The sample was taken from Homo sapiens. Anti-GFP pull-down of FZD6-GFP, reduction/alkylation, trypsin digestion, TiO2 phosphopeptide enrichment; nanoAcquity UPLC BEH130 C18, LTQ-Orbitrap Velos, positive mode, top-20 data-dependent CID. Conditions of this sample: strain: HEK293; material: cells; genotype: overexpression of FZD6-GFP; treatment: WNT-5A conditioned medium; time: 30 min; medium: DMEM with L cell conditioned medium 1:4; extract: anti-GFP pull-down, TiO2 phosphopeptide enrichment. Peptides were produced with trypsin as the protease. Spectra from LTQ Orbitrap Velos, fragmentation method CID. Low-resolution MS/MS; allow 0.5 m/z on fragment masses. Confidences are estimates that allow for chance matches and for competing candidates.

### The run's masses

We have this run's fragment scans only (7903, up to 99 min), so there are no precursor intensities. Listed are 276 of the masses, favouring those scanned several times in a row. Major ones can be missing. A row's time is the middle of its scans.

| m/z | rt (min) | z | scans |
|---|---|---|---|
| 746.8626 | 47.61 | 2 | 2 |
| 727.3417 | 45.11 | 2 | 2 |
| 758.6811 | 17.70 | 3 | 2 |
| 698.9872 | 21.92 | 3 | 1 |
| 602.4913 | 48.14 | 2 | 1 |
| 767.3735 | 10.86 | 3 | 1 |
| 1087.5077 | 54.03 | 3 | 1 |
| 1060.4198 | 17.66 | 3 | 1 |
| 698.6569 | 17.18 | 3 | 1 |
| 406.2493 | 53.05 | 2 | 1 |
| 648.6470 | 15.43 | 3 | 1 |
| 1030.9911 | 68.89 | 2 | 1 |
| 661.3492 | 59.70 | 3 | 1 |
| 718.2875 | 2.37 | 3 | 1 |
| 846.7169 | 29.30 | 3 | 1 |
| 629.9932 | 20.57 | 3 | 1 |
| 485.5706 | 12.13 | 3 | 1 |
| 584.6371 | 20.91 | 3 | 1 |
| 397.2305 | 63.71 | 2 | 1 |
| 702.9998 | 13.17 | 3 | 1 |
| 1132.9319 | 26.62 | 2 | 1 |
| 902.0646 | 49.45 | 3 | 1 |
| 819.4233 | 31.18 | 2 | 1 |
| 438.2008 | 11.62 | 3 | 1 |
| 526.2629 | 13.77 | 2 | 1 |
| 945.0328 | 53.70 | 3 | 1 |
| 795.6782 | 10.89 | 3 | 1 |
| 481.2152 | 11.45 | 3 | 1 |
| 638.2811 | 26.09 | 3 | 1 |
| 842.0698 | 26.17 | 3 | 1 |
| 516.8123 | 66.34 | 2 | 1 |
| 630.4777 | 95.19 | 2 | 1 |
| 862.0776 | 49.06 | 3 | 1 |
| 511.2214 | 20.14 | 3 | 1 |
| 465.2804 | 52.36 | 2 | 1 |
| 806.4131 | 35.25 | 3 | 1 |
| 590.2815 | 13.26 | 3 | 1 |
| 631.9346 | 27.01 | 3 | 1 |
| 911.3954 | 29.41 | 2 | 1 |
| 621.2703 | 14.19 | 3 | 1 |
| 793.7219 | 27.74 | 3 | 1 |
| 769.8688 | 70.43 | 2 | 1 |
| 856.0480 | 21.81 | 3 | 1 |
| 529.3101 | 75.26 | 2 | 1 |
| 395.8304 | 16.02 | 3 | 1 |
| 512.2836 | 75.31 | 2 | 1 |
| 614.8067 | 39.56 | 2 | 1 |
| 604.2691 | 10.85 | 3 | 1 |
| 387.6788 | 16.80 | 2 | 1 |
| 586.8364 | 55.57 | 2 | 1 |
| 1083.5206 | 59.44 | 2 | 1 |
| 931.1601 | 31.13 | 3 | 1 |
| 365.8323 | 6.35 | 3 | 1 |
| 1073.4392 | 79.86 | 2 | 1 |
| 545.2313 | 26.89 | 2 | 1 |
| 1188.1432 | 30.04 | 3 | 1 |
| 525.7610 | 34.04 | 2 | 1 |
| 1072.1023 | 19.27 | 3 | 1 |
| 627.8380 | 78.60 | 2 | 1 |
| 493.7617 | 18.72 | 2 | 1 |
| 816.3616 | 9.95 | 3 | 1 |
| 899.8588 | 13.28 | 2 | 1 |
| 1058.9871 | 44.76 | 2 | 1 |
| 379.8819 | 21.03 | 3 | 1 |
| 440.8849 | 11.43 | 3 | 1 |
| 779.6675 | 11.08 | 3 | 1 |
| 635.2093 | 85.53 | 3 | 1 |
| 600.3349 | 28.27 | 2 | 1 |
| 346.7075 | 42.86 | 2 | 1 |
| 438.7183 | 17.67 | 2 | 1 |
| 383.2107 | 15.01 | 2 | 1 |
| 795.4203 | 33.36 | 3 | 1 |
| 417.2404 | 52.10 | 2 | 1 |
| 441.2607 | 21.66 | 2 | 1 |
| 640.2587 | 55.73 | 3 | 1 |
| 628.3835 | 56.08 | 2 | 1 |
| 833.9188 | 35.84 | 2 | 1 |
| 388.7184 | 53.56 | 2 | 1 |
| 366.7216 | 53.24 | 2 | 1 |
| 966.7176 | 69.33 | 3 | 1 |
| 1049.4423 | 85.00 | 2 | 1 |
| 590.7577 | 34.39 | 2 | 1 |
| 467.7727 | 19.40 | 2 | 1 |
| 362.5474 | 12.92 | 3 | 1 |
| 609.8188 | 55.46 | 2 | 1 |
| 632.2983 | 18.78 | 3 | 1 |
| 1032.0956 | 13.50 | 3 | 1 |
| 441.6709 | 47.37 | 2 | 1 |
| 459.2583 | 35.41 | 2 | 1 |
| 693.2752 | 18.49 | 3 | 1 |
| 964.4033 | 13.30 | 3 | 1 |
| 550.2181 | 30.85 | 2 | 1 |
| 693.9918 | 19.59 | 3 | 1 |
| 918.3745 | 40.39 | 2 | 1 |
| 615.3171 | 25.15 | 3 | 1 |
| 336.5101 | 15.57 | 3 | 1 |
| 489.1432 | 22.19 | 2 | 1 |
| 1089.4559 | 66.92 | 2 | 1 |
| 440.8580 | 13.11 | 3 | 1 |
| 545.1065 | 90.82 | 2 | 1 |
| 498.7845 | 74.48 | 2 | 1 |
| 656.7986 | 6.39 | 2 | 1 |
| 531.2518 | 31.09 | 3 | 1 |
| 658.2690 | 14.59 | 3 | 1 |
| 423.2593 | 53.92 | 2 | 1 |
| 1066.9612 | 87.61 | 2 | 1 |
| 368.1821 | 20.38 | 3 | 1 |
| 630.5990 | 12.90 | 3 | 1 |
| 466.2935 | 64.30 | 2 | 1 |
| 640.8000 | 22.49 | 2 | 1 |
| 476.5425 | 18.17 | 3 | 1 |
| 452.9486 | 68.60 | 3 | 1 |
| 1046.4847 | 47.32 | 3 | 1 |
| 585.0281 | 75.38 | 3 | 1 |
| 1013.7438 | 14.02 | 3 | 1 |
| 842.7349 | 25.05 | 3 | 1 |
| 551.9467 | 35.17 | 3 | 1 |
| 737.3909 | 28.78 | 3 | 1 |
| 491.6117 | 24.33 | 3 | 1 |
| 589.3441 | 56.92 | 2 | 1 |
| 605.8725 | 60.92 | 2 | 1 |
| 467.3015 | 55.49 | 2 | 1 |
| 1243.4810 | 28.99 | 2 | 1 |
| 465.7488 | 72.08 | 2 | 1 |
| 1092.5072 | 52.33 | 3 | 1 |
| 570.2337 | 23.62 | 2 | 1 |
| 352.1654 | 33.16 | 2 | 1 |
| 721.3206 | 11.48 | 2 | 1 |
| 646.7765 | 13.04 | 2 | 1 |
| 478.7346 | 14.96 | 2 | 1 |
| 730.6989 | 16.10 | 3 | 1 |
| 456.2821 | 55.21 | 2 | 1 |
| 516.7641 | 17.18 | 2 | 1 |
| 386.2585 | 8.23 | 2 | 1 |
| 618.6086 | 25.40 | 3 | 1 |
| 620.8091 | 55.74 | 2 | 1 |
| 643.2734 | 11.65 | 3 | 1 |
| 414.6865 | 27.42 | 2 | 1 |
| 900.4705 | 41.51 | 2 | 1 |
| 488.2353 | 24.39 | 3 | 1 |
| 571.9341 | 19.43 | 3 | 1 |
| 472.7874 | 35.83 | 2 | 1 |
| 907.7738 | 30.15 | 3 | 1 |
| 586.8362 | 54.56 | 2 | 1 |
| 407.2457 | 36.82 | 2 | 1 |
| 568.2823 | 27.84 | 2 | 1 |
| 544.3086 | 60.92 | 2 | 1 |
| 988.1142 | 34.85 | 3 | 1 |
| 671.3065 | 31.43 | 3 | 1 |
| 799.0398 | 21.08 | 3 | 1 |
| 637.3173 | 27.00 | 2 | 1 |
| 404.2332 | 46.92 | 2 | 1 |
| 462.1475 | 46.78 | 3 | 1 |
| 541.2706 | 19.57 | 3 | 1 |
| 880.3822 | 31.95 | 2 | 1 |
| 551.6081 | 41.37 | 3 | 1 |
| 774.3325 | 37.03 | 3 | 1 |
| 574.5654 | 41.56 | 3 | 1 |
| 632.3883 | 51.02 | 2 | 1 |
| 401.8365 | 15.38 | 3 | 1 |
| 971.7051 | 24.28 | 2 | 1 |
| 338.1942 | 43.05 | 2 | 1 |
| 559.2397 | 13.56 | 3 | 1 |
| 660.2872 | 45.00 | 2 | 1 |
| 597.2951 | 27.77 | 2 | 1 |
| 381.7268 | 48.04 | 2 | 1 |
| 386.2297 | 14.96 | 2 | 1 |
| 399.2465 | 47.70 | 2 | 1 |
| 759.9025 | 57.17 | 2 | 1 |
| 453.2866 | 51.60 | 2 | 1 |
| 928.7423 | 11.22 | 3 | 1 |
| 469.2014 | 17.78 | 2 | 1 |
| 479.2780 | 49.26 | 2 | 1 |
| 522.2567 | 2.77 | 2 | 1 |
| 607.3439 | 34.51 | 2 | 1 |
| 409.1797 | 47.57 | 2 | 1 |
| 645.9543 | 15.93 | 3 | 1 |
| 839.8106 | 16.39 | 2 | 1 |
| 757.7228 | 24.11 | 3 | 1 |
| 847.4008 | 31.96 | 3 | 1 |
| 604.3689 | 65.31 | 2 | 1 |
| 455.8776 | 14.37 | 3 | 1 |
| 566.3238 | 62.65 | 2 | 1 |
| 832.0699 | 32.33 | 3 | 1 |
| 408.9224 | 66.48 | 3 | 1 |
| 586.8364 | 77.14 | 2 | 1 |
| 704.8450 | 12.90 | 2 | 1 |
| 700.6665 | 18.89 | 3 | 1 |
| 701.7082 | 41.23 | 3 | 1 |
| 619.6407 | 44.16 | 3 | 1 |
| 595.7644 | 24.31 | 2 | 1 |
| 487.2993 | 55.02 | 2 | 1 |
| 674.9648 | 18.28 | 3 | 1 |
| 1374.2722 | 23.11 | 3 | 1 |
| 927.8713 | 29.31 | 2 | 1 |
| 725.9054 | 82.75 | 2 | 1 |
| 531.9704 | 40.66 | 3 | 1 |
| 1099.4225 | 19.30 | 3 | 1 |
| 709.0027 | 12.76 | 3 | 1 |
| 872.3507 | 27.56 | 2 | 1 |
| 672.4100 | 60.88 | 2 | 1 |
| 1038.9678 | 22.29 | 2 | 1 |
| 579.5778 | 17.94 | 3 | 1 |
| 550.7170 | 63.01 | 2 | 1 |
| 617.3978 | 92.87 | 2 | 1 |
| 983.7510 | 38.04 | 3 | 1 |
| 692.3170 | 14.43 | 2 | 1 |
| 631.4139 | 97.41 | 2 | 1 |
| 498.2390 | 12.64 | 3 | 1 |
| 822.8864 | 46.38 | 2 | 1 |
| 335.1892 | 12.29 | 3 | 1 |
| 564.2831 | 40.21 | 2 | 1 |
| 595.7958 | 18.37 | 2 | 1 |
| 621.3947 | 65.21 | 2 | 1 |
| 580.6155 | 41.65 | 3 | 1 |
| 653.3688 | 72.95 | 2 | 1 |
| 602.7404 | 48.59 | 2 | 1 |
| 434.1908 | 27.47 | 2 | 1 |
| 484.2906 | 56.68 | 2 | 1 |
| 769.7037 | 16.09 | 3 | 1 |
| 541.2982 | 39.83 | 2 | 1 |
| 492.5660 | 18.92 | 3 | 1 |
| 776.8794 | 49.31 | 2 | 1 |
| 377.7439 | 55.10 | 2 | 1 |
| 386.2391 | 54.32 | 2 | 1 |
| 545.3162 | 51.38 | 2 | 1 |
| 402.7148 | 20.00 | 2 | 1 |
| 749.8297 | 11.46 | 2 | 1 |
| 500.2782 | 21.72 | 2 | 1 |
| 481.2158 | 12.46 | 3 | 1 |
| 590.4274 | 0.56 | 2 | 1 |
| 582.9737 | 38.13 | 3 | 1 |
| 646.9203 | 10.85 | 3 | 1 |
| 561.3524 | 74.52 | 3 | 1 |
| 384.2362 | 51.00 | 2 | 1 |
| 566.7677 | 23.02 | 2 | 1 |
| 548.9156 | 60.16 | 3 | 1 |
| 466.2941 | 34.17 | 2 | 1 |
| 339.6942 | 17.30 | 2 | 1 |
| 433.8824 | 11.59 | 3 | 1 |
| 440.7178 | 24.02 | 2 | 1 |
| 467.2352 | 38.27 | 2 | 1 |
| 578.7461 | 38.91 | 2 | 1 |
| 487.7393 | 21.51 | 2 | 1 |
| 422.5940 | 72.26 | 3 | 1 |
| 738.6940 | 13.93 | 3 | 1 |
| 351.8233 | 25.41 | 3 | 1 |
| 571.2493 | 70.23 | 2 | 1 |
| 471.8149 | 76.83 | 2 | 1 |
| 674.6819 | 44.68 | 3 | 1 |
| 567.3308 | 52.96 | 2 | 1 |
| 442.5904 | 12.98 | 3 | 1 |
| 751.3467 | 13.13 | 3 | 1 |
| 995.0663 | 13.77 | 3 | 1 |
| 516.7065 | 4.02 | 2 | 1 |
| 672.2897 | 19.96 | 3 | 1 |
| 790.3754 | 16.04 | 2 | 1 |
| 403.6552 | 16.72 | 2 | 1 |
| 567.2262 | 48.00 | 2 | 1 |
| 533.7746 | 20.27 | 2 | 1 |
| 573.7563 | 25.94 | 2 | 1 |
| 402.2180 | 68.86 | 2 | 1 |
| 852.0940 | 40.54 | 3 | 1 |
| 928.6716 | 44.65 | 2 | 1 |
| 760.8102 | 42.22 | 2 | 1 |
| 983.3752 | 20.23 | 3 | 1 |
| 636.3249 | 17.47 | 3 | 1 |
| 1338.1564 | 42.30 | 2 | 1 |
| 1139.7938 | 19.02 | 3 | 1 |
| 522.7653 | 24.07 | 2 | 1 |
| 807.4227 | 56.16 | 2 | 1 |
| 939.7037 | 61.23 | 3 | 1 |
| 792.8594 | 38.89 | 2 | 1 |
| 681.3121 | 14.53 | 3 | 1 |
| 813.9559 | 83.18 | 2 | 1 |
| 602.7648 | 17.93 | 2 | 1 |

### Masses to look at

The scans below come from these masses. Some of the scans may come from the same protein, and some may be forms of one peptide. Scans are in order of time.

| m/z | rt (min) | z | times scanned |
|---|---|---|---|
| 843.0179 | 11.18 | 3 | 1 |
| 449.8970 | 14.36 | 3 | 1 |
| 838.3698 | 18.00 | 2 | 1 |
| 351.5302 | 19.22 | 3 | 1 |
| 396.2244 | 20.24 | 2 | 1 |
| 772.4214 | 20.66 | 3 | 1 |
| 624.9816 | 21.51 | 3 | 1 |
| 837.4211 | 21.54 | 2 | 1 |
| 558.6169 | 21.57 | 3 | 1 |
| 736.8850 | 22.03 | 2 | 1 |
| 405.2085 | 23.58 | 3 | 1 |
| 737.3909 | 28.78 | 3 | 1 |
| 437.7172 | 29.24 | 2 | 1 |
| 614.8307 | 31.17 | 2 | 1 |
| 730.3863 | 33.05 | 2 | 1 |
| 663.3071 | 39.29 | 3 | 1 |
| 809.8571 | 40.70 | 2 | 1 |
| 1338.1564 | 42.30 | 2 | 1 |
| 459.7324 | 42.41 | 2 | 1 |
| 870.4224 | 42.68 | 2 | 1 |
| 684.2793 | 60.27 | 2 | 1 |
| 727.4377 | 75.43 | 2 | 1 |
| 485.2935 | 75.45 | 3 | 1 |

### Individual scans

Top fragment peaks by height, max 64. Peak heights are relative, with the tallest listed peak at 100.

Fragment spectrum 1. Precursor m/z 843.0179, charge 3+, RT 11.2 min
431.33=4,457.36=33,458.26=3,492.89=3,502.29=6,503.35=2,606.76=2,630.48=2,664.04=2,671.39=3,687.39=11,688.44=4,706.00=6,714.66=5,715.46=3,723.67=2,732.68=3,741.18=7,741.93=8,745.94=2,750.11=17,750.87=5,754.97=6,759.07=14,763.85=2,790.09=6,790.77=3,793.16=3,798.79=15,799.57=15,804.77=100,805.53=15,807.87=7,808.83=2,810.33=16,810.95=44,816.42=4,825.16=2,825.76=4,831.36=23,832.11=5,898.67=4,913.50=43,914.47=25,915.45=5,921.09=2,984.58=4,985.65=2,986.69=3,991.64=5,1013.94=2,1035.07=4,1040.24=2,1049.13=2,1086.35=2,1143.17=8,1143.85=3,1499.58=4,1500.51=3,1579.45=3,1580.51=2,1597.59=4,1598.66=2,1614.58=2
Putative peptide: QNSESGEKNEGS[+79.9663]ESAPEGQAQQR (moderate, 70%); QNSESGEKNEGSES[+79.9663]APEGQAQQR (very low, 25%)
Positional isomers that this scan does not fully resolve.
Marked peaks (top candidate): 431.33: y3; 457.36: y8^2; 492.89: y9^2; 502.29: y4; 503.35: y4 isotope; 630.48: y5; 687.39: y6; 688.44: y6 isotope; 723.67: b14-H3PO4^2; 759.07: b15-H3PO4^2; 798.79: b15-H2O^2; 810.33: precursor-H3PO4^3; 816.42: y7; 898.67: y16^2; 913.50: y8; 914.47: y8 isotope; 921.09: b17^2; 984.58: y9; 985.65: y9 isotope; 991.64: y18^2; 1035.07: y19^2; 1049.13: b20^2; 1143.17: y21^2; 1614.58: b15

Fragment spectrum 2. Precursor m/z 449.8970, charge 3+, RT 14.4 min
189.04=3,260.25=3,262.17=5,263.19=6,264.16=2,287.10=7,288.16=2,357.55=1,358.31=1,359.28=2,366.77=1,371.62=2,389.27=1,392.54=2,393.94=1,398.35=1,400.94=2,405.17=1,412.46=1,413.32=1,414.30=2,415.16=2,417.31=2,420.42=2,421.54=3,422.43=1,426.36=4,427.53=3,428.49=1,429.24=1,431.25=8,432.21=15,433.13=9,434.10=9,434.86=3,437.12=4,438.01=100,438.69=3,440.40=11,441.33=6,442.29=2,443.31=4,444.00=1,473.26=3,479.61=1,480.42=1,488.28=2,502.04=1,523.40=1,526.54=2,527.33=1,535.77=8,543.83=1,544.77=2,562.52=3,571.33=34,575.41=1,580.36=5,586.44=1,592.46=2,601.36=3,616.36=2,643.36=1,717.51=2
Putative peptide: STAADGQTQVEIK (very high, 99%)
Marked peaks: 189.04: b2; 488.28: y4; 571.33: y11-H2O^2; 580.36: y11^2; 601.36: b12^2; 616.36: y5

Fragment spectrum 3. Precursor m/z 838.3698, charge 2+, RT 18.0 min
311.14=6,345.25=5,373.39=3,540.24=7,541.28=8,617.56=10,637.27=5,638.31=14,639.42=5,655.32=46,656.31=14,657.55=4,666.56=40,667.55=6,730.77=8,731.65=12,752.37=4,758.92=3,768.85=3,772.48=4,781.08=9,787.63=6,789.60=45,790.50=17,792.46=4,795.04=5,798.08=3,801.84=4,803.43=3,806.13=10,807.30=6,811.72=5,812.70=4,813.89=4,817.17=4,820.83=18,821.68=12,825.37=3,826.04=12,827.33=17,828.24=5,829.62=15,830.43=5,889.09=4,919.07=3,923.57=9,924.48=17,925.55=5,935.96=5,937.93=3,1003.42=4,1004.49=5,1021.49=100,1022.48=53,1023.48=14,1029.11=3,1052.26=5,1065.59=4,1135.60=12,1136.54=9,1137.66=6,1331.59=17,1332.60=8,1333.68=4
Putative peptide: SQEPVNPPSEAS[+79.9663]PTR (very high, 98%)
Marked peaks: 345.25: b3; 373.39: y3; 540.24: y4; 541.28: b5; 617.56: y12-H3PO4^2 or y11^2; 637.27: b6-H2O; 638.31: b6-NH3; 639.42: b6-NH3 isotope; 655.32: b6; 656.31: b6 isotope; 666.56: y12^2; 752.37: b7; 789.60: precursor-H3PO4^2; 795.04: y14^2; 827.33: y7; 828.24: y7 isotope; 829.62: precursor-H2O^2; 923.57: y9-H3PO4; 924.48: y8; 925.55: y8 isotope; 1003.42: y9-H2O; 1004.49: y9-NH3; 1021.49: y9; 1022.48: y9 isotope; 1065.59: b10; 1135.60: y10; 1136.54: b11 or y11-H3PO4; 1331.59: y12; 1332.60: y12 isotope

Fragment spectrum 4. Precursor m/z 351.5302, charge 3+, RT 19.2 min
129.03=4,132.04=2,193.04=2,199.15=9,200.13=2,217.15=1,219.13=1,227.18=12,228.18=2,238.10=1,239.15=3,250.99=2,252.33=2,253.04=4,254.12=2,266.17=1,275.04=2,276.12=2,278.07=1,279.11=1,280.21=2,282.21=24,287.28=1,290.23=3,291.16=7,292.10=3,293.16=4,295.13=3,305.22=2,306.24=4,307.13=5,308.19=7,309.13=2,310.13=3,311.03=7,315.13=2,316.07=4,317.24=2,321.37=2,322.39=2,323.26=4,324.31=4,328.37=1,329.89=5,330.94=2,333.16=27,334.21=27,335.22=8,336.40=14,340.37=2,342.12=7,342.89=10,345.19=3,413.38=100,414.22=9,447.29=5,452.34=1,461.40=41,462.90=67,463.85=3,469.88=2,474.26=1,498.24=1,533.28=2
Putative peptide: GAVHDVKDVL (very high, 99%)
Marked peaks: 129.03: b2; 132.04: y1; 413.38: y7^2; 461.40: b9^2; 462.90: y8^2

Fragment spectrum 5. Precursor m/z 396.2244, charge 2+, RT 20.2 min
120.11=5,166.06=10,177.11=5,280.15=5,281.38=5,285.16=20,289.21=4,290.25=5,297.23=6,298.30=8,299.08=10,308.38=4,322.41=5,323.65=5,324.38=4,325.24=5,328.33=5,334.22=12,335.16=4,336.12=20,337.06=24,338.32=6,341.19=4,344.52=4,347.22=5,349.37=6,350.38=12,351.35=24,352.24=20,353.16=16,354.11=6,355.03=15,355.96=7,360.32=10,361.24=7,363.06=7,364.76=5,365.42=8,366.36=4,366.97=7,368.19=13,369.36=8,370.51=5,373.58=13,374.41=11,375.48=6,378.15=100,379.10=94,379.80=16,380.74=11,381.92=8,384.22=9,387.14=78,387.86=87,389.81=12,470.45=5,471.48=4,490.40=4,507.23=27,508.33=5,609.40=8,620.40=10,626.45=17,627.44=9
Putative peptide: NGIKVNF (high, 95%)
Marked peaks: 120.11: imm. F; 166.06: y1; 280.15: y2; 285.16: b3; 387.14: precursor-H2O^2; 507.23: y4; 508.33: y4 isotope; 609.40: b6-NH3; 620.40: y5; 626.45: b6; 627.44: b6 isotope

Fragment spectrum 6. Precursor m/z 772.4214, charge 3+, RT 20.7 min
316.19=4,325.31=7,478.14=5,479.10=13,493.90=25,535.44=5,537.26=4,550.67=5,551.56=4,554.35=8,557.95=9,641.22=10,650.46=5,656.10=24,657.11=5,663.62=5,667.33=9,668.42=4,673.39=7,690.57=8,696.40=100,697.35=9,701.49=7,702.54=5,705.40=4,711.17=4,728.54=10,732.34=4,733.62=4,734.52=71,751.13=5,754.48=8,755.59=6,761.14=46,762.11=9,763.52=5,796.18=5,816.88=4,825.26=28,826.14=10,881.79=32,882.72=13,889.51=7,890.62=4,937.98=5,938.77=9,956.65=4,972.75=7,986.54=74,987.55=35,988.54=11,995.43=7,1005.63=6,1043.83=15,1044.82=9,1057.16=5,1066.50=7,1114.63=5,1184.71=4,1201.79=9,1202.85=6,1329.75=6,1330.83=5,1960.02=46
Putative peptide: DNPNLIKPIPVKPSENQQQR (very high, 99%)
Marked peaks: 493.90: y8^2; 537.26: b5-NH3; 550.67: y14^3; 554.35: b5; 557.95: y9^2; 650.46: b6-NH3; 656.10: y11^2; 667.33: b6; 668.42: b6 isotope; 673.39: y5; 696.40: y18^3; 728.54: y19-H2O^3 or y19-NH3^3; 734.52: y19^3; 761.14: y13^2; 825.26: y14^2; 881.79: y15^2; 889.51: y7; 890.62: y7 isotope; 937.98: y16^2; 986.54: y8; 987.55: y8 isotope; 995.43: y17^2; 1005.63: b9; 1043.83: y18^2; 1114.63: y9; 1184.71: b11-NH3; 1201.79: b11; 1202.85: b11 isotope; 1329.75: b12; 1330.83: b12 isotope

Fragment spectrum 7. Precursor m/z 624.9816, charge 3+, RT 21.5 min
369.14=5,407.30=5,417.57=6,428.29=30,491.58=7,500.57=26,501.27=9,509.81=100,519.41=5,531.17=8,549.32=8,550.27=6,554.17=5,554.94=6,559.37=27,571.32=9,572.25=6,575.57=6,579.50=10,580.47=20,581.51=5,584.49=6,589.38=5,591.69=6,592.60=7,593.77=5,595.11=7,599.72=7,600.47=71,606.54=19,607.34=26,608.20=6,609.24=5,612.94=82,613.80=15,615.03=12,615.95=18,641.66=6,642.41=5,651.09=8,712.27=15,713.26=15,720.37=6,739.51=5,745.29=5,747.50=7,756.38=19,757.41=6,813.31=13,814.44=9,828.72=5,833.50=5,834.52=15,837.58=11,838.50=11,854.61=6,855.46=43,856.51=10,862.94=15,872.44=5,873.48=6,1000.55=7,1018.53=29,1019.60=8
Putative peptide: AQSNNLQVPSSSEPSSLK (high, 90%)
Marked peaks: 509.81: y10^2; 559.37: y11^2; 607.34: b12^2; 642.41: y6-H2O; 720.37: b14^2; 747.50: y7; 756.38: b7; 757.41: b7 isotope; 834.52: y8; 837.58: y16^2 or b8-H2O; 838.50: b8-NH3; 855.46: b8; 856.51: b8 isotope; 1018.53: y10; 1019.60: y10 isotope

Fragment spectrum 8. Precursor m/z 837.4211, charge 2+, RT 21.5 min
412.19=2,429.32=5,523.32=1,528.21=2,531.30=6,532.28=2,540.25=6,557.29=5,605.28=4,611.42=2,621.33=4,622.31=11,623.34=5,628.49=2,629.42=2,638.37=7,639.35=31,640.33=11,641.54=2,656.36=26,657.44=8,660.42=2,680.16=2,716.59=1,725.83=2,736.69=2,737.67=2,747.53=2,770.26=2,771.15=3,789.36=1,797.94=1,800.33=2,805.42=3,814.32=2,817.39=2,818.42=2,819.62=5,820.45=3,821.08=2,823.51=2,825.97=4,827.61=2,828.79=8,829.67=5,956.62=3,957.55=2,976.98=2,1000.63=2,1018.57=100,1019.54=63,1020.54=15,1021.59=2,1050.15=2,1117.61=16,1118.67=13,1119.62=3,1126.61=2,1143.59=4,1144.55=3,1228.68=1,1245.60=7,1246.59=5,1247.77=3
Relative to scan 7, this peptide measures about 199.10 Da lighter. Shared peaks include that scan's y10. Shifted by that mass: that scan's b7 to 557.29 (b5 here), b8 to 656.36 (b6 here).
Putative peptide: SNNLQVPSSSEPSSLK (very high, 99%)
Marked peaks: 412.19: b4-NH3; 429.32: b4; 531.30: y5; 532.28: y5 isotope; 540.25: b5-NH3; 557.29: b5; 638.37: b6-H2O; 639.35: b6-NH3; 640.33: b6-NH3 isotope; 656.36: b6; 657.44: b6 isotope; 660.42: y6; 823.51: b8-NH3; 828.79: precursor-H2O^2; 1018.57: y10; 1019.54: y10 isotope; 1117.61: y11; 1118.67: y11 isotope; 1143.59: b11; 1144.55: b11 isotope; 1245.60: y12; 1246.59: y12 isotope

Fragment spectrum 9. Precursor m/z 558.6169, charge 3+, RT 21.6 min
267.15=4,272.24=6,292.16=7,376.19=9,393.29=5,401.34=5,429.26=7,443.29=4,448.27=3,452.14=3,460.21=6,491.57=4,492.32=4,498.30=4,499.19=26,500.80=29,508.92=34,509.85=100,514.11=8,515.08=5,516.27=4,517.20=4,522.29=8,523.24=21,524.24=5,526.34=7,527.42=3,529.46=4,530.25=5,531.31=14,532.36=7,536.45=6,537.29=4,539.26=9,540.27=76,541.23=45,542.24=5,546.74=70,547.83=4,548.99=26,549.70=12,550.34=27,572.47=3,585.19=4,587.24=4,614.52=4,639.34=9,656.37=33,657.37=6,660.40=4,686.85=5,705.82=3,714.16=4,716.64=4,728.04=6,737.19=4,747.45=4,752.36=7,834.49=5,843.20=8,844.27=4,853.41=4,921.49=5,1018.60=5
The same neutral mass as scan 8, at another charge and at about the same time. The peaks in common include that scan's b4, b6, y5, y6 and y10.
Putative peptide: SNNLQVPSSSEPSSLK (very high, 99%)
Marked peaks: 429.26: b4; 499.19: b10-H2O^2 or b10-NH3^2; 500.80: y10-H2O^2; 509.85: y10^2; 531.31: y5; 539.26: b5-H2O; 540.27: b5-NH3; 550.34: y11-H2O^2; 639.34: b6-NH3; 656.37: b6; 657.37: b6 isotope; 660.40: y6; 747.45: y7; 834.49: y8; 921.49: y9; 1018.60: y10

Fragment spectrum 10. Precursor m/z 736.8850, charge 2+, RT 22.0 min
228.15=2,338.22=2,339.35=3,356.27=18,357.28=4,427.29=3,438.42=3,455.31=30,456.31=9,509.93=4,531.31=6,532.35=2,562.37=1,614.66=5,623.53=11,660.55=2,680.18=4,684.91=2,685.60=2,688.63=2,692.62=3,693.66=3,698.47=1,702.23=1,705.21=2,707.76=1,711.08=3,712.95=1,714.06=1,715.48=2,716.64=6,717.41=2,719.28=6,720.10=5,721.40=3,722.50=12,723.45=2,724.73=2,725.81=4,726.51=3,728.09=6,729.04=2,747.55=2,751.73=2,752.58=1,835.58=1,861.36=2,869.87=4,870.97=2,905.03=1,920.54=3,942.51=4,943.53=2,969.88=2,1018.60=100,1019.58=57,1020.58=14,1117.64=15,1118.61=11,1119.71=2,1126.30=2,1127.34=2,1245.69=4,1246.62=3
Compared with scan 8, this peptide measures about 201.07 Da lighter. The peaks in common include scan 8's y5, y10, y11 and y12. Shifted by that mass: scan 8's b4 to 228.15 (b2 here), b5 to 356.27 (b3 here), b6 to 455.31 (b4 here), b11 to 942.51 (b9 here).
Putative peptide: NLQVPSSSEPSSLK (very high, 99%)
Marked peaks: 228.15: b2; 338.22: b3-H2O; 339.35: b3-NH3; 356.27: b3; 357.28: b3 isotope; 427.29: a4; 438.42: b4-NH3; 455.31: b4; 456.31: b4 isotope; 509.93: y10^2; 531.31: y5; 532.35: y5 isotope; 623.53: y12^2; 726.51: b7; 728.09: precursor-H2O^2; 747.55: y7; 942.51: b9; 943.53: b9 isotope; 1018.60: y10; 1019.58: y10 isotope; 1117.64: y11; 1118.61: y11 isotope; 1245.69: y12; 1246.62: y12 isotope

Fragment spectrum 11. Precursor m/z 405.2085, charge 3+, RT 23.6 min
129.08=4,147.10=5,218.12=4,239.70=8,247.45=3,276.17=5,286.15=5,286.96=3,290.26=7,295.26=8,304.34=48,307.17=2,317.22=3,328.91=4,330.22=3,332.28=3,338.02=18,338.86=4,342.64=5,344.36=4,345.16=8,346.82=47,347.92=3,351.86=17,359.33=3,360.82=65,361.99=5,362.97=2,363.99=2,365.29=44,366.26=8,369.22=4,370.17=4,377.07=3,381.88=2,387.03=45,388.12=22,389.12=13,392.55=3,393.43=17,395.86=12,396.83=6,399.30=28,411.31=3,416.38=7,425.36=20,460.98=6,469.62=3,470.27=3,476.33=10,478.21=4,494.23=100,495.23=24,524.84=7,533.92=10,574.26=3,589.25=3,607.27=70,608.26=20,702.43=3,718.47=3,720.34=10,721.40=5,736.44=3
Putative peptide: FKSDELEFAK (very high, 99%)
Marked peaks: 129.08: y1-H2O; 147.10: y1; 218.12: y2; 239.70: b4^2; 276.17: b2; 295.26: b5-H2O^2 or y5-H2O^2; 304.34: y5^2 or b5^2; 345.16: b3-H2O; 351.86: b6-H2O^2; 360.82: b6^2; 365.29: y3; 366.26: y3 isotope; 399.30: precursor-H2O^3; 425.36: b7^2; 476.33: y4-H2O; 478.21: b4; 494.23: y4; 495.23: y4 isotope; 533.92: y9^2; 607.27: b5 or y5; 720.34: b6; 721.40: b6 isotope; 736.44: y6

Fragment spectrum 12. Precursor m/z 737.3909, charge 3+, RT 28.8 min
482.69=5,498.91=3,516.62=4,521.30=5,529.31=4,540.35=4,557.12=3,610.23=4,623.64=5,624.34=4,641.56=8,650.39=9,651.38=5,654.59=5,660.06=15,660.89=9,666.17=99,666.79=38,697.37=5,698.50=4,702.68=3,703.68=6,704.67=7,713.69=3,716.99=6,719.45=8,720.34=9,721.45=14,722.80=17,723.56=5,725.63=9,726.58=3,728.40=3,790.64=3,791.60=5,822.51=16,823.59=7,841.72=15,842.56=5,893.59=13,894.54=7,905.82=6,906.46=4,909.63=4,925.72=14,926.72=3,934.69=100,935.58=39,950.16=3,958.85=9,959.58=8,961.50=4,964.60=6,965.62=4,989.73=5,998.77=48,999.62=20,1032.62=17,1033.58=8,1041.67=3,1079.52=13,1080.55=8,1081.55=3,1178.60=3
Putative peptide: TLKGETTTEAVDAATAEKVFK (very high, 99%)
Marked peaks: 521.30: y4; 529.31: b5; 540.35: y10^2; 650.39: y5; 651.38: y5 isotope; 666.17: y19^3; 721.45: y6; 822.51: y7; 823.59: y7 isotope; 841.72: y16^2; 893.59: y8; 894.54: y8 isotope; 909.63: b18^2; 925.72: y18-H2O^2; 934.69: y18^2; 958.85: b19^2; 961.50: b9; 964.60: y9; 965.62: y9 isotope; 998.77: y19^2; 1032.62: b10 or b20^2; 1079.52: y10; 1080.55: y10 isotope; 1178.60: y11

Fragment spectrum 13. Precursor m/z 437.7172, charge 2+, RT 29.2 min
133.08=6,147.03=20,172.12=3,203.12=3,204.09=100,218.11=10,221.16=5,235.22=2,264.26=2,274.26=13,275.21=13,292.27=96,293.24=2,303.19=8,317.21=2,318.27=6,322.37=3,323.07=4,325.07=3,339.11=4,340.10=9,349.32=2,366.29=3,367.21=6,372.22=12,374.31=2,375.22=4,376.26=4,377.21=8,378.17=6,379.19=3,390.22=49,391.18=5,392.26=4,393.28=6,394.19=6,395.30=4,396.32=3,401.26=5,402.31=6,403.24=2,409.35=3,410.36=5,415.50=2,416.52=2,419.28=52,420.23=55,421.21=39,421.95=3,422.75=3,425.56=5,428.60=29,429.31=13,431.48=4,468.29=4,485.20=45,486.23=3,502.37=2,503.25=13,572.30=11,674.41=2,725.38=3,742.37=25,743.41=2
Putative peptide: DAGQISGLN (high, 95%)
Marked peaks: 133.08: y1; 303.19: y3; 372.22: b4; 390.22: y4; 391.18: y4 isotope; 428.60: precursor-H2O^2; 468.29: b5-NH3; 485.20: b5; 503.25: y5; 572.30: b6; 725.38: b8-NH3; 742.37: b8; 743.41: b8 isotope

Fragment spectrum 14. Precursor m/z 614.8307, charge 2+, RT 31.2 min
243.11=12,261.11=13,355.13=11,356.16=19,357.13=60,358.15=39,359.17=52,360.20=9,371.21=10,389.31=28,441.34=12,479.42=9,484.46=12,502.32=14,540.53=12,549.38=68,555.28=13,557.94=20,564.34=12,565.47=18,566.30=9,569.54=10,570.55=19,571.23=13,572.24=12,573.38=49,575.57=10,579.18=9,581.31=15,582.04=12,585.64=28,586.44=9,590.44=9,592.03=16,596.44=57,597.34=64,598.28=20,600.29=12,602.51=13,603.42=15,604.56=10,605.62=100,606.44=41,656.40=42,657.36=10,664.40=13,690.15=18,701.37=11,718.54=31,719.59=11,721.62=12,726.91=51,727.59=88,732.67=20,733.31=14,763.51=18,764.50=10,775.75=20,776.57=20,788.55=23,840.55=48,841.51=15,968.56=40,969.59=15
Putative peptide: LAQQSQALQEL (very high, 99%)
Marked peaks: 261.11: y2; 389.31: y3; 441.34: b4; 502.32: y4; 573.38: y5; 605.62: precursor-H2O^2; 656.40: b6; 657.36: b6 isotope; 701.37: y6; 727.59: b7; 788.55: y7; 840.55: b8; 841.51: b8 isotope; 968.56: b9; 969.59: b9 isotope

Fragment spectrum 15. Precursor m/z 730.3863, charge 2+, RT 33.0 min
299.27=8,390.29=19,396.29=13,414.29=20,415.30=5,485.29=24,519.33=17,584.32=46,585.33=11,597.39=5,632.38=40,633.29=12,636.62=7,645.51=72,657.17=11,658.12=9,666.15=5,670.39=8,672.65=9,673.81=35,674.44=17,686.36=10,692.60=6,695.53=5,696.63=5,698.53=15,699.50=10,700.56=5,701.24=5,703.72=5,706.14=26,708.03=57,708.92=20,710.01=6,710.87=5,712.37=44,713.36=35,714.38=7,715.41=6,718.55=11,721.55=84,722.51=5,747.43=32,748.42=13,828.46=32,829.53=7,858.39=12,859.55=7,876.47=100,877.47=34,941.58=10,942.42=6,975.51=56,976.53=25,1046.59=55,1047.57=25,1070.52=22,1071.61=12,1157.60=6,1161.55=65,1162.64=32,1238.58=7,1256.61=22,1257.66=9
Putative peptide: LGKDAVEDLESVGK (very high, 99%)
Marked peaks: 299.27: b3; 390.29: y4; 396.29: b4-H2O; 414.29: b4; 415.30: b4 isotope; 485.29: b5; 519.33: y5; 584.32: b6; 585.33: b6 isotope; 632.38: y6; 633.29: y6 isotope; 645.51: y12^2; 673.81: y13^2; 695.53: b7-H2O; 721.55: precursor-H2O^2; 747.43: y7; 748.42: y7 isotope; 828.46: b8; 829.53: b8 isotope; 858.39: y8-H2O; 859.55: y8-H2O isotope; 876.47: y8; 877.47: y8 isotope; 941.58: b9; 942.42: b9 isotope; 975.51: y9; 976.53: y9 isotope; 1046.59: y10; 1047.57: y10 isotope; 1070.52: b10; 1071.61: b10 isotope; 1157.60: b11; 1161.55: y11; 1162.64: y11 isotope; 1238.58: b12-H2O; 1256.61: b12; 1257.66: b12 isotope

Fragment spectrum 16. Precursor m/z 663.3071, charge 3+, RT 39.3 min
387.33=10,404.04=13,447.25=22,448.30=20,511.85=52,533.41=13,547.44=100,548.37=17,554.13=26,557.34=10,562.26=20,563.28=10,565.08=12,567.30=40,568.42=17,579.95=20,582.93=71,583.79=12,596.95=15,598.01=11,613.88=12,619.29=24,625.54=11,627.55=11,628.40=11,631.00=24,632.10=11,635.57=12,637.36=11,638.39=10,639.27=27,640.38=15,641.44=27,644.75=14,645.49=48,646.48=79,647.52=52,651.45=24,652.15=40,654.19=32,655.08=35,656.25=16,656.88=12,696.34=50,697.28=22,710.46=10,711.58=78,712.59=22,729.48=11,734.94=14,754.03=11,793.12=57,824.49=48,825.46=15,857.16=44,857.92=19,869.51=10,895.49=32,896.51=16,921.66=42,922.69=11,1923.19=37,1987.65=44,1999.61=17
Putative peptide: DHAMVPLEEAAQEYQEK (very high, 99%)
Marked peaks: 387.33: y3-NH3; 447.25: b8^2; 511.85: b9^2; 547.44: b10^2; 554.13: b5; 567.30: y4; 568.42: y4 isotope; 582.93: b11^2; 651.45: b6; 696.34: y5; 697.28: y5 isotope; 711.58: b13^2; 793.12: b14^2; 824.49: y6; 825.46: y6 isotope; 857.16: b15^2; 895.49: y7; 896.51: y7 isotope; 921.66: b16^2

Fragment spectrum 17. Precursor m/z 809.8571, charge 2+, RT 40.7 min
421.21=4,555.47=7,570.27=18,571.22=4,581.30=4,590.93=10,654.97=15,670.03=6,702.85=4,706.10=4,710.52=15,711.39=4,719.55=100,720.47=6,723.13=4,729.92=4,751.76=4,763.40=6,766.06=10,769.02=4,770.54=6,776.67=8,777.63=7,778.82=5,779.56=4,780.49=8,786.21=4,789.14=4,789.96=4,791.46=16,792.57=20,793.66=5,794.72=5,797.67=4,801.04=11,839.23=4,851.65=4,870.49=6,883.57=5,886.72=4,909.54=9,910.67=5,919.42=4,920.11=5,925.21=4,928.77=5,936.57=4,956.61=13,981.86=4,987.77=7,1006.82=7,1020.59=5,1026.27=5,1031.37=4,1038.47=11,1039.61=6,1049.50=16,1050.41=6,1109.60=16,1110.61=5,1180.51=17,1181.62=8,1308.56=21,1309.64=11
Putative peptide: DHAM[+15.9949]VPLEEAAQEY (high, 95%); DH[+15.9949]AMVPLEEAAQEY (very low, 5%)
Positional isomers that this scan does not fully resolve.
Marked peaks (top candidate): 421.21: y3-H2O; 570.27: b5; 571.22: b5 isotope; 581.30: y5; 590.93: b11^2; 654.97: b12^2; 710.52: y6; 711.39: y6 isotope; 719.55: b13^2; 780.49: b7; 801.04: precursor-H2O^2; 839.23: y7; 909.54: b8; 910.67: b8 isotope; 1020.59: b9-H2O; 1038.47: b9; 1039.61: b9 isotope; 1049.50: y9; 1050.41: y9 isotope; 1109.60: b10; 1110.61: b10 isotope; 1180.51: b11; 1181.62: b11 isotope; 1308.56: b12; 1309.64: b12 isotope

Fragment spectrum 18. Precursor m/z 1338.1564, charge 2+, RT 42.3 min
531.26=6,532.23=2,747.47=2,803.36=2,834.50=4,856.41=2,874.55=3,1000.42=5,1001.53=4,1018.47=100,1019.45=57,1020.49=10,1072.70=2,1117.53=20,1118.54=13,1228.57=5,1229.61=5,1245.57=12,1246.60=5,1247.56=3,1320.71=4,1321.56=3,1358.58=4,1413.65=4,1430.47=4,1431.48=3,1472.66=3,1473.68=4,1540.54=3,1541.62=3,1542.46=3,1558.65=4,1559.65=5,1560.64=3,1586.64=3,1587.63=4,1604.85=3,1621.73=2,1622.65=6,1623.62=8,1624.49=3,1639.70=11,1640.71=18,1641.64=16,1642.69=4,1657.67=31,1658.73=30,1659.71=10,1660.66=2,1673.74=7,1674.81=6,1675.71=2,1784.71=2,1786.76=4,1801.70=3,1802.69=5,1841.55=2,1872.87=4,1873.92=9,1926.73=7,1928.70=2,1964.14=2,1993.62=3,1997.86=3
Relative to scan 7, the neutral mass is about 802.38 Da heavier. Shared peaks include that scan's y7, y8 and y10. Shifted by that mass: that scan's b7 to 1558.65 (b15 here), b8 to 1657.67 (b16 here).
Putative peptide: SDITDTGLAQSNNLQVPSSSEPSSLK (very high, 99%)
Marked peaks: 531.26: y5; 747.47: y7; 803.36: b8; 834.50: y8; 856.41: b9-H2O; 1000.42: y10-H2O; 1018.47: y10; 1019.45: y10 isotope; 1117.53: y11; 1118.54: y11 isotope; 1228.57: y12-NH3; 1229.61: y12-NH3 isotope; 1245.57: y12; 1246.60: y12 isotope; 1358.58: y13; 1413.65: b14-NH3; 1472.66: y14; 1558.65: b15; 1559.65: b15 isotope; 1639.70: b16-H2O; 1640.71: b16-NH3; 1641.64: b16-NH3 isotope; 1657.67: b16; 1658.73: b16 isotope; 1673.74: y16; 1674.81: y16 isotope; 1872.87: y18; 1997.86: b20-H2O

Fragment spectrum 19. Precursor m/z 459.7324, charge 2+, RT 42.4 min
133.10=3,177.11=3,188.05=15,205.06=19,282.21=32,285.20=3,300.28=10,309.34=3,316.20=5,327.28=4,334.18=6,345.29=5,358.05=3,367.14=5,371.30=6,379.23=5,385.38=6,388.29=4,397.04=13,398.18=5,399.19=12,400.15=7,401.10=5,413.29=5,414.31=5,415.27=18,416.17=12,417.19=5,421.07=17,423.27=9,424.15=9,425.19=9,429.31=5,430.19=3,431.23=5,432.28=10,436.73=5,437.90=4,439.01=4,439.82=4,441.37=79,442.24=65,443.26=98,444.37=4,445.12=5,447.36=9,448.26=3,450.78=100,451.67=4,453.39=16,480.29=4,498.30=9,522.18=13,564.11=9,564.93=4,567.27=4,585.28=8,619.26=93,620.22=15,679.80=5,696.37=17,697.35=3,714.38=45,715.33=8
Putative peptide: LSVPTSEW (very high, 99%)
Marked peaks: 188.05: y1-NH3; 205.06: y1; 282.21: b3-H2O; 300.28: b3; 316.20: y2-H2O; 334.18: y2; 379.23: b4-H2O; 421.07: y3; 450.78: precursor-H2O^2; 480.29: b5-H2O; 498.30: b5; 522.18: y4; 567.27: b6-H2O; 585.28: b6; 619.26: y5; 620.22: y5 isotope; 696.37: b7-H2O; 697.35: b7-H2O isotope; 714.38: b7; 715.33: b7 isotope

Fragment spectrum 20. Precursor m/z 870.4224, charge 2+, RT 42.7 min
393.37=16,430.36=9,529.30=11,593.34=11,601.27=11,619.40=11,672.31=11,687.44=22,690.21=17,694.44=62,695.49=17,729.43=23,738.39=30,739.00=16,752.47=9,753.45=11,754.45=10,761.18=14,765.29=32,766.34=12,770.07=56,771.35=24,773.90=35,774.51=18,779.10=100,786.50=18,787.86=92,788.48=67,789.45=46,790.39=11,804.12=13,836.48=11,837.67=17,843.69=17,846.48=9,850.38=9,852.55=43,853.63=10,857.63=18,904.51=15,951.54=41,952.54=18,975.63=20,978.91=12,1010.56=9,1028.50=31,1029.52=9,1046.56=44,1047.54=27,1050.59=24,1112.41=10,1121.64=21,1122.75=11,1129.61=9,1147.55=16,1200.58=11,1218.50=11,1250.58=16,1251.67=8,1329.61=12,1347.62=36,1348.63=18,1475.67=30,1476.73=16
Putative peptide: GETTTEAVDAATAEKVF (very high, 99%)
Marked peaks: 393.37: y3; 593.34: y5; 601.27: b6-H2O; 619.40: b6; 672.31: b7-H2O; 690.21: b7; 694.44: y6; 695.49: y6 isotope; 738.39: b15^2; 765.29: y7; 766.34: y7 isotope; 771.35: b8-H2O; 787.86: b16^2; 836.48: y8; 904.51: b9; 951.54: y9; 952.54: y9 isotope; 1028.50: b11-H2O; 1029.52: b11-H2O isotope; 1046.56: b11; 1047.54: b11 isotope; 1050.59: y10; 1121.64: y11; 1122.75: y11 isotope; 1129.61: b12-H2O; 1147.55: b12; 1200.58: b13-H2O; 1218.50: b13; 1250.58: y12; 1251.67: y12 isotope; 1329.61: b14-H2O; 1347.62: b14; 1348.63: b14 isotope; 1475.67: b15; 1476.73: b15 isotope

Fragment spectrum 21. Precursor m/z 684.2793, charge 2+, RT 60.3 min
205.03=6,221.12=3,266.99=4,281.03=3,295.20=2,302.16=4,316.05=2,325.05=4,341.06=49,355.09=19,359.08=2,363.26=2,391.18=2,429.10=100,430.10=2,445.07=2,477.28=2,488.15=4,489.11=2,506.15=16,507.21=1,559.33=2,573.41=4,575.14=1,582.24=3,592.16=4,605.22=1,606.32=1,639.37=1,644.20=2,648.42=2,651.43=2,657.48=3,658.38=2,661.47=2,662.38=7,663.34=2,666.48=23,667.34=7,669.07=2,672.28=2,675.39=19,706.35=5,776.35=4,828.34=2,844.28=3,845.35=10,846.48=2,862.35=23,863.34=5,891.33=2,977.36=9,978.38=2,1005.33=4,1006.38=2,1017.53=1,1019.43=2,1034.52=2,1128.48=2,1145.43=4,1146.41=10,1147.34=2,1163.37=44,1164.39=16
Putative peptide: QYANDNGVDGEW (very high, 99%)
Marked peaks: 205.03: y1; 363.26: b3; 391.18: y3; 488.15: y4-H2O; 506.15: y4; 507.21: y4 isotope; 575.14: b5-NH3; 592.16: b5; 605.22: y5; 662.38: y6; 663.34: y6 isotope; 675.39: precursor-H2O^2; 706.35: b6; 776.35: y7; 844.28: b8-H2O; 845.35: b8-NH3; 846.48: b8-NH3 isotope; 862.35: b8; 863.34: b8 isotope; 977.36: b9; 978.38: b9 isotope; 1005.33: y9; 1034.52: b10; 1145.43: b11-H2O; 1146.41: b11-NH3; 1147.34: b11-NH3 isotope; 1163.37: b11; 1164.39: b11 isotope

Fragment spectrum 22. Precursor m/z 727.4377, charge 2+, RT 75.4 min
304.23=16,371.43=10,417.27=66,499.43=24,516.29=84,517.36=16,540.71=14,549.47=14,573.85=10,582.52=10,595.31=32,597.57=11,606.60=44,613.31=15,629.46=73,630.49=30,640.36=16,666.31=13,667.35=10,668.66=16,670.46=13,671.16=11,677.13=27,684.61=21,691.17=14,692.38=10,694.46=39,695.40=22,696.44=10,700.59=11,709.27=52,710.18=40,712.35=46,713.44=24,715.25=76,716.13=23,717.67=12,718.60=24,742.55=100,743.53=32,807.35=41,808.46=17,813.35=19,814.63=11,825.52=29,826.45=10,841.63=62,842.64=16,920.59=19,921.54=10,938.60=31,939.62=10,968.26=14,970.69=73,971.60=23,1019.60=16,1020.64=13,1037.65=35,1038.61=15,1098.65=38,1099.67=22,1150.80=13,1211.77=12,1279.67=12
Putative peptide: ELLQEVIIVLER (very high, 99%)
Marked peaks: 304.23: y2; 417.27: y3; 516.29: y4; 517.36: y4 isotope; 595.31: b5-H2O; 606.60: y10^2; 613.31: b5; 629.46: y5; 630.49: y5 isotope; 694.46: b6-H2O; 712.35: b6; 713.44: b6 isotope; 718.60: precursor-H2O^2; 742.55: y6; 743.53: y6 isotope; 825.52: b7; 826.45: b7 isotope; 841.63: y7; 842.64: y7 isotope; 920.59: b8-H2O; 938.60: b8; 939.62: b8 isotope; 970.69: y8; 971.60: y8 isotope; 1019.60: b9-H2O; 1037.65: b9; 1038.61: b9 isotope; 1098.65: y9; 1099.67: y9 isotope; 1150.80: b10; 1211.77: y10; 1279.67: b11

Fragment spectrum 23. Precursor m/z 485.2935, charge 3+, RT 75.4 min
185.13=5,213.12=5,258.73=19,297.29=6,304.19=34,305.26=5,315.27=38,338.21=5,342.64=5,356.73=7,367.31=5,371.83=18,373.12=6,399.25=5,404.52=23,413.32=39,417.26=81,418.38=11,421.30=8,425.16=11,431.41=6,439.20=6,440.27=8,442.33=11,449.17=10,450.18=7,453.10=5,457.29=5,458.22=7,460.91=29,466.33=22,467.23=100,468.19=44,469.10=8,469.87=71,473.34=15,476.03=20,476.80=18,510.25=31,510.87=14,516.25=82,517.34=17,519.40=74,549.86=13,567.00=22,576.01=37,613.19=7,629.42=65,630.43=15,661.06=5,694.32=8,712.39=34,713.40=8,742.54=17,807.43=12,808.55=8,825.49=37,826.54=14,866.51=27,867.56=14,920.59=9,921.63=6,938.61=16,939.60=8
Same neutral mass as scan 22, at another charge and at about the same time. Recurring here: scan 22's b6, b7, b8, y2, y3, y4, y5 and y6.
Putative peptide: ELLQEVIIVLER (very high, 99%)
Marked peaks: 258.73: y4^2; 304.19: y2; 315.27: y5^2; 338.21: b3-H2O; 356.73: b6^2; 371.83: y6^2; 399.25: y3-H2O; 413.32: b7^2; 417.26: y3; 418.38: y3 isotope; 421.30: y7^2; 460.91: b8-H2O^2; 466.33: b4-H2O; 467.23: b4-NH3; 469.87: b8^2; 510.25: b9-H2O^2; 516.25: y4; 517.34: y4 isotope; 519.40: b9^2; 549.86: y9^2; 567.00: b10-H2O^2; 576.01: b10^2; 613.19: b5; 629.42: y5; 630.43: y5 isotope; 712.39: b6; 713.40: b6 isotope; 742.54: y6; 807.43: b7-H2O; 825.49: b7; 826.54: b7 isotope; 920.59: b8-H2O; 921.63: b8-H2O isotope; 938.61: b8; 939.60: b8 isotope

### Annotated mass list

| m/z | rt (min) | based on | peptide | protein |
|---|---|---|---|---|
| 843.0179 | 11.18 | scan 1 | QNSESGEKNEGS[+79.9663]ESAPEGQAQQR (site uncertain) | YBX1 |
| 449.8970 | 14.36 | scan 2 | STAADGQTQVEIK | HSPA9 |
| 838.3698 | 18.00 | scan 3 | SQEPVNPPSEAS[+79.9663]PTR | SRRM2 |
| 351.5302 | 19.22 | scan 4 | GAVHDVKDVL | DCD, a contaminant |
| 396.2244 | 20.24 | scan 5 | NGIKVNF | GFP |
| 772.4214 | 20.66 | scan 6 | DNPNLIKPIPVKPSENQQQR | DCP1B |
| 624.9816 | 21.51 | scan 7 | AQSNNLQVPSSSEPSSLK | FZD6 |
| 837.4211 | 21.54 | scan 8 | SNNLQVPSSSEPSSLK | FZD6 |
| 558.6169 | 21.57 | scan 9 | SNNLQVPSSSEPSSLK | FZD6 |
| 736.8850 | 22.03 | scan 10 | NLQVPSSSEPSSLK | FZD6 |
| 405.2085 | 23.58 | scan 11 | FKSDELEFAK | FZD6 |
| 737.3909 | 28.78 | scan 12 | TLKGETTTEAVDAATAEKVFK | spg of Streptococcus sp., a contaminant |
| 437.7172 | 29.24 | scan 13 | DAGQISGLN | HSPA9 |
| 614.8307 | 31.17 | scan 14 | LAQQSQALQEL | TRIM21 |
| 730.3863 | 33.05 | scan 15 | LGKDAVEDLESVGK | DCD, a contaminant |
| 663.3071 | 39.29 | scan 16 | DHAMVPLEEAAQEYQEK | TRIM21 |
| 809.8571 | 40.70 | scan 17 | DHAM[+15.9949]VPLEEAAQEY (site uncertain) | TRIM21 |
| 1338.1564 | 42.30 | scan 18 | SDITDTGLAQSNNLQVPSSSEPSSLK | FZD6 |
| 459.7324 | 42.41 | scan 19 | LSVPTSEW | - |
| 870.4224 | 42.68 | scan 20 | GETTTEAVDAATAEKVF | spg of Streptococcus sp., a contaminant |
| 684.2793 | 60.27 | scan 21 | QYANDNGVDGEW | spg of Streptococcus sp., a contaminant |
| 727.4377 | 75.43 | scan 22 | ELLQEVIIVLER | TRIM21 |
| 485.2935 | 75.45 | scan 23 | ELLQEVIIVLER | TRIM21 |

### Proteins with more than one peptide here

- Scans 2 and 13: 2 peptides of Stress-70 protein, mitochondrial (HSPA9, P38646). These scans cover residues 207-215 and 473-485 of its 679 residues.
- Scans 4 and 15: 2 peptides of Dermcidin (DCD, P81605), a common contaminant. These scans cover residues 83-106 of its 110 residues.
- Scans 7, 8, 9, 10, 11 and 18: 5 peptides of Frizzled-6 (FZD6, O60353). These scans cover residues 190-199 and 656-681 of its 706 residues.
- Scans 12, 20 and 21: 3 peptides of Immunoglobulin G-binding protein G (spg, P06654, Streptococcus sp.), a common contaminant. These scans cover residues 237-269 of its 448 residues.
- Scans 14, 16, 17, 22 and 23: 4 peptides of E3 ubiquitin-protein ligase TRIM21 (TRIM21, P19474). These scans cover residues 122-138, 218-228 and 242-253 of its 475 residues.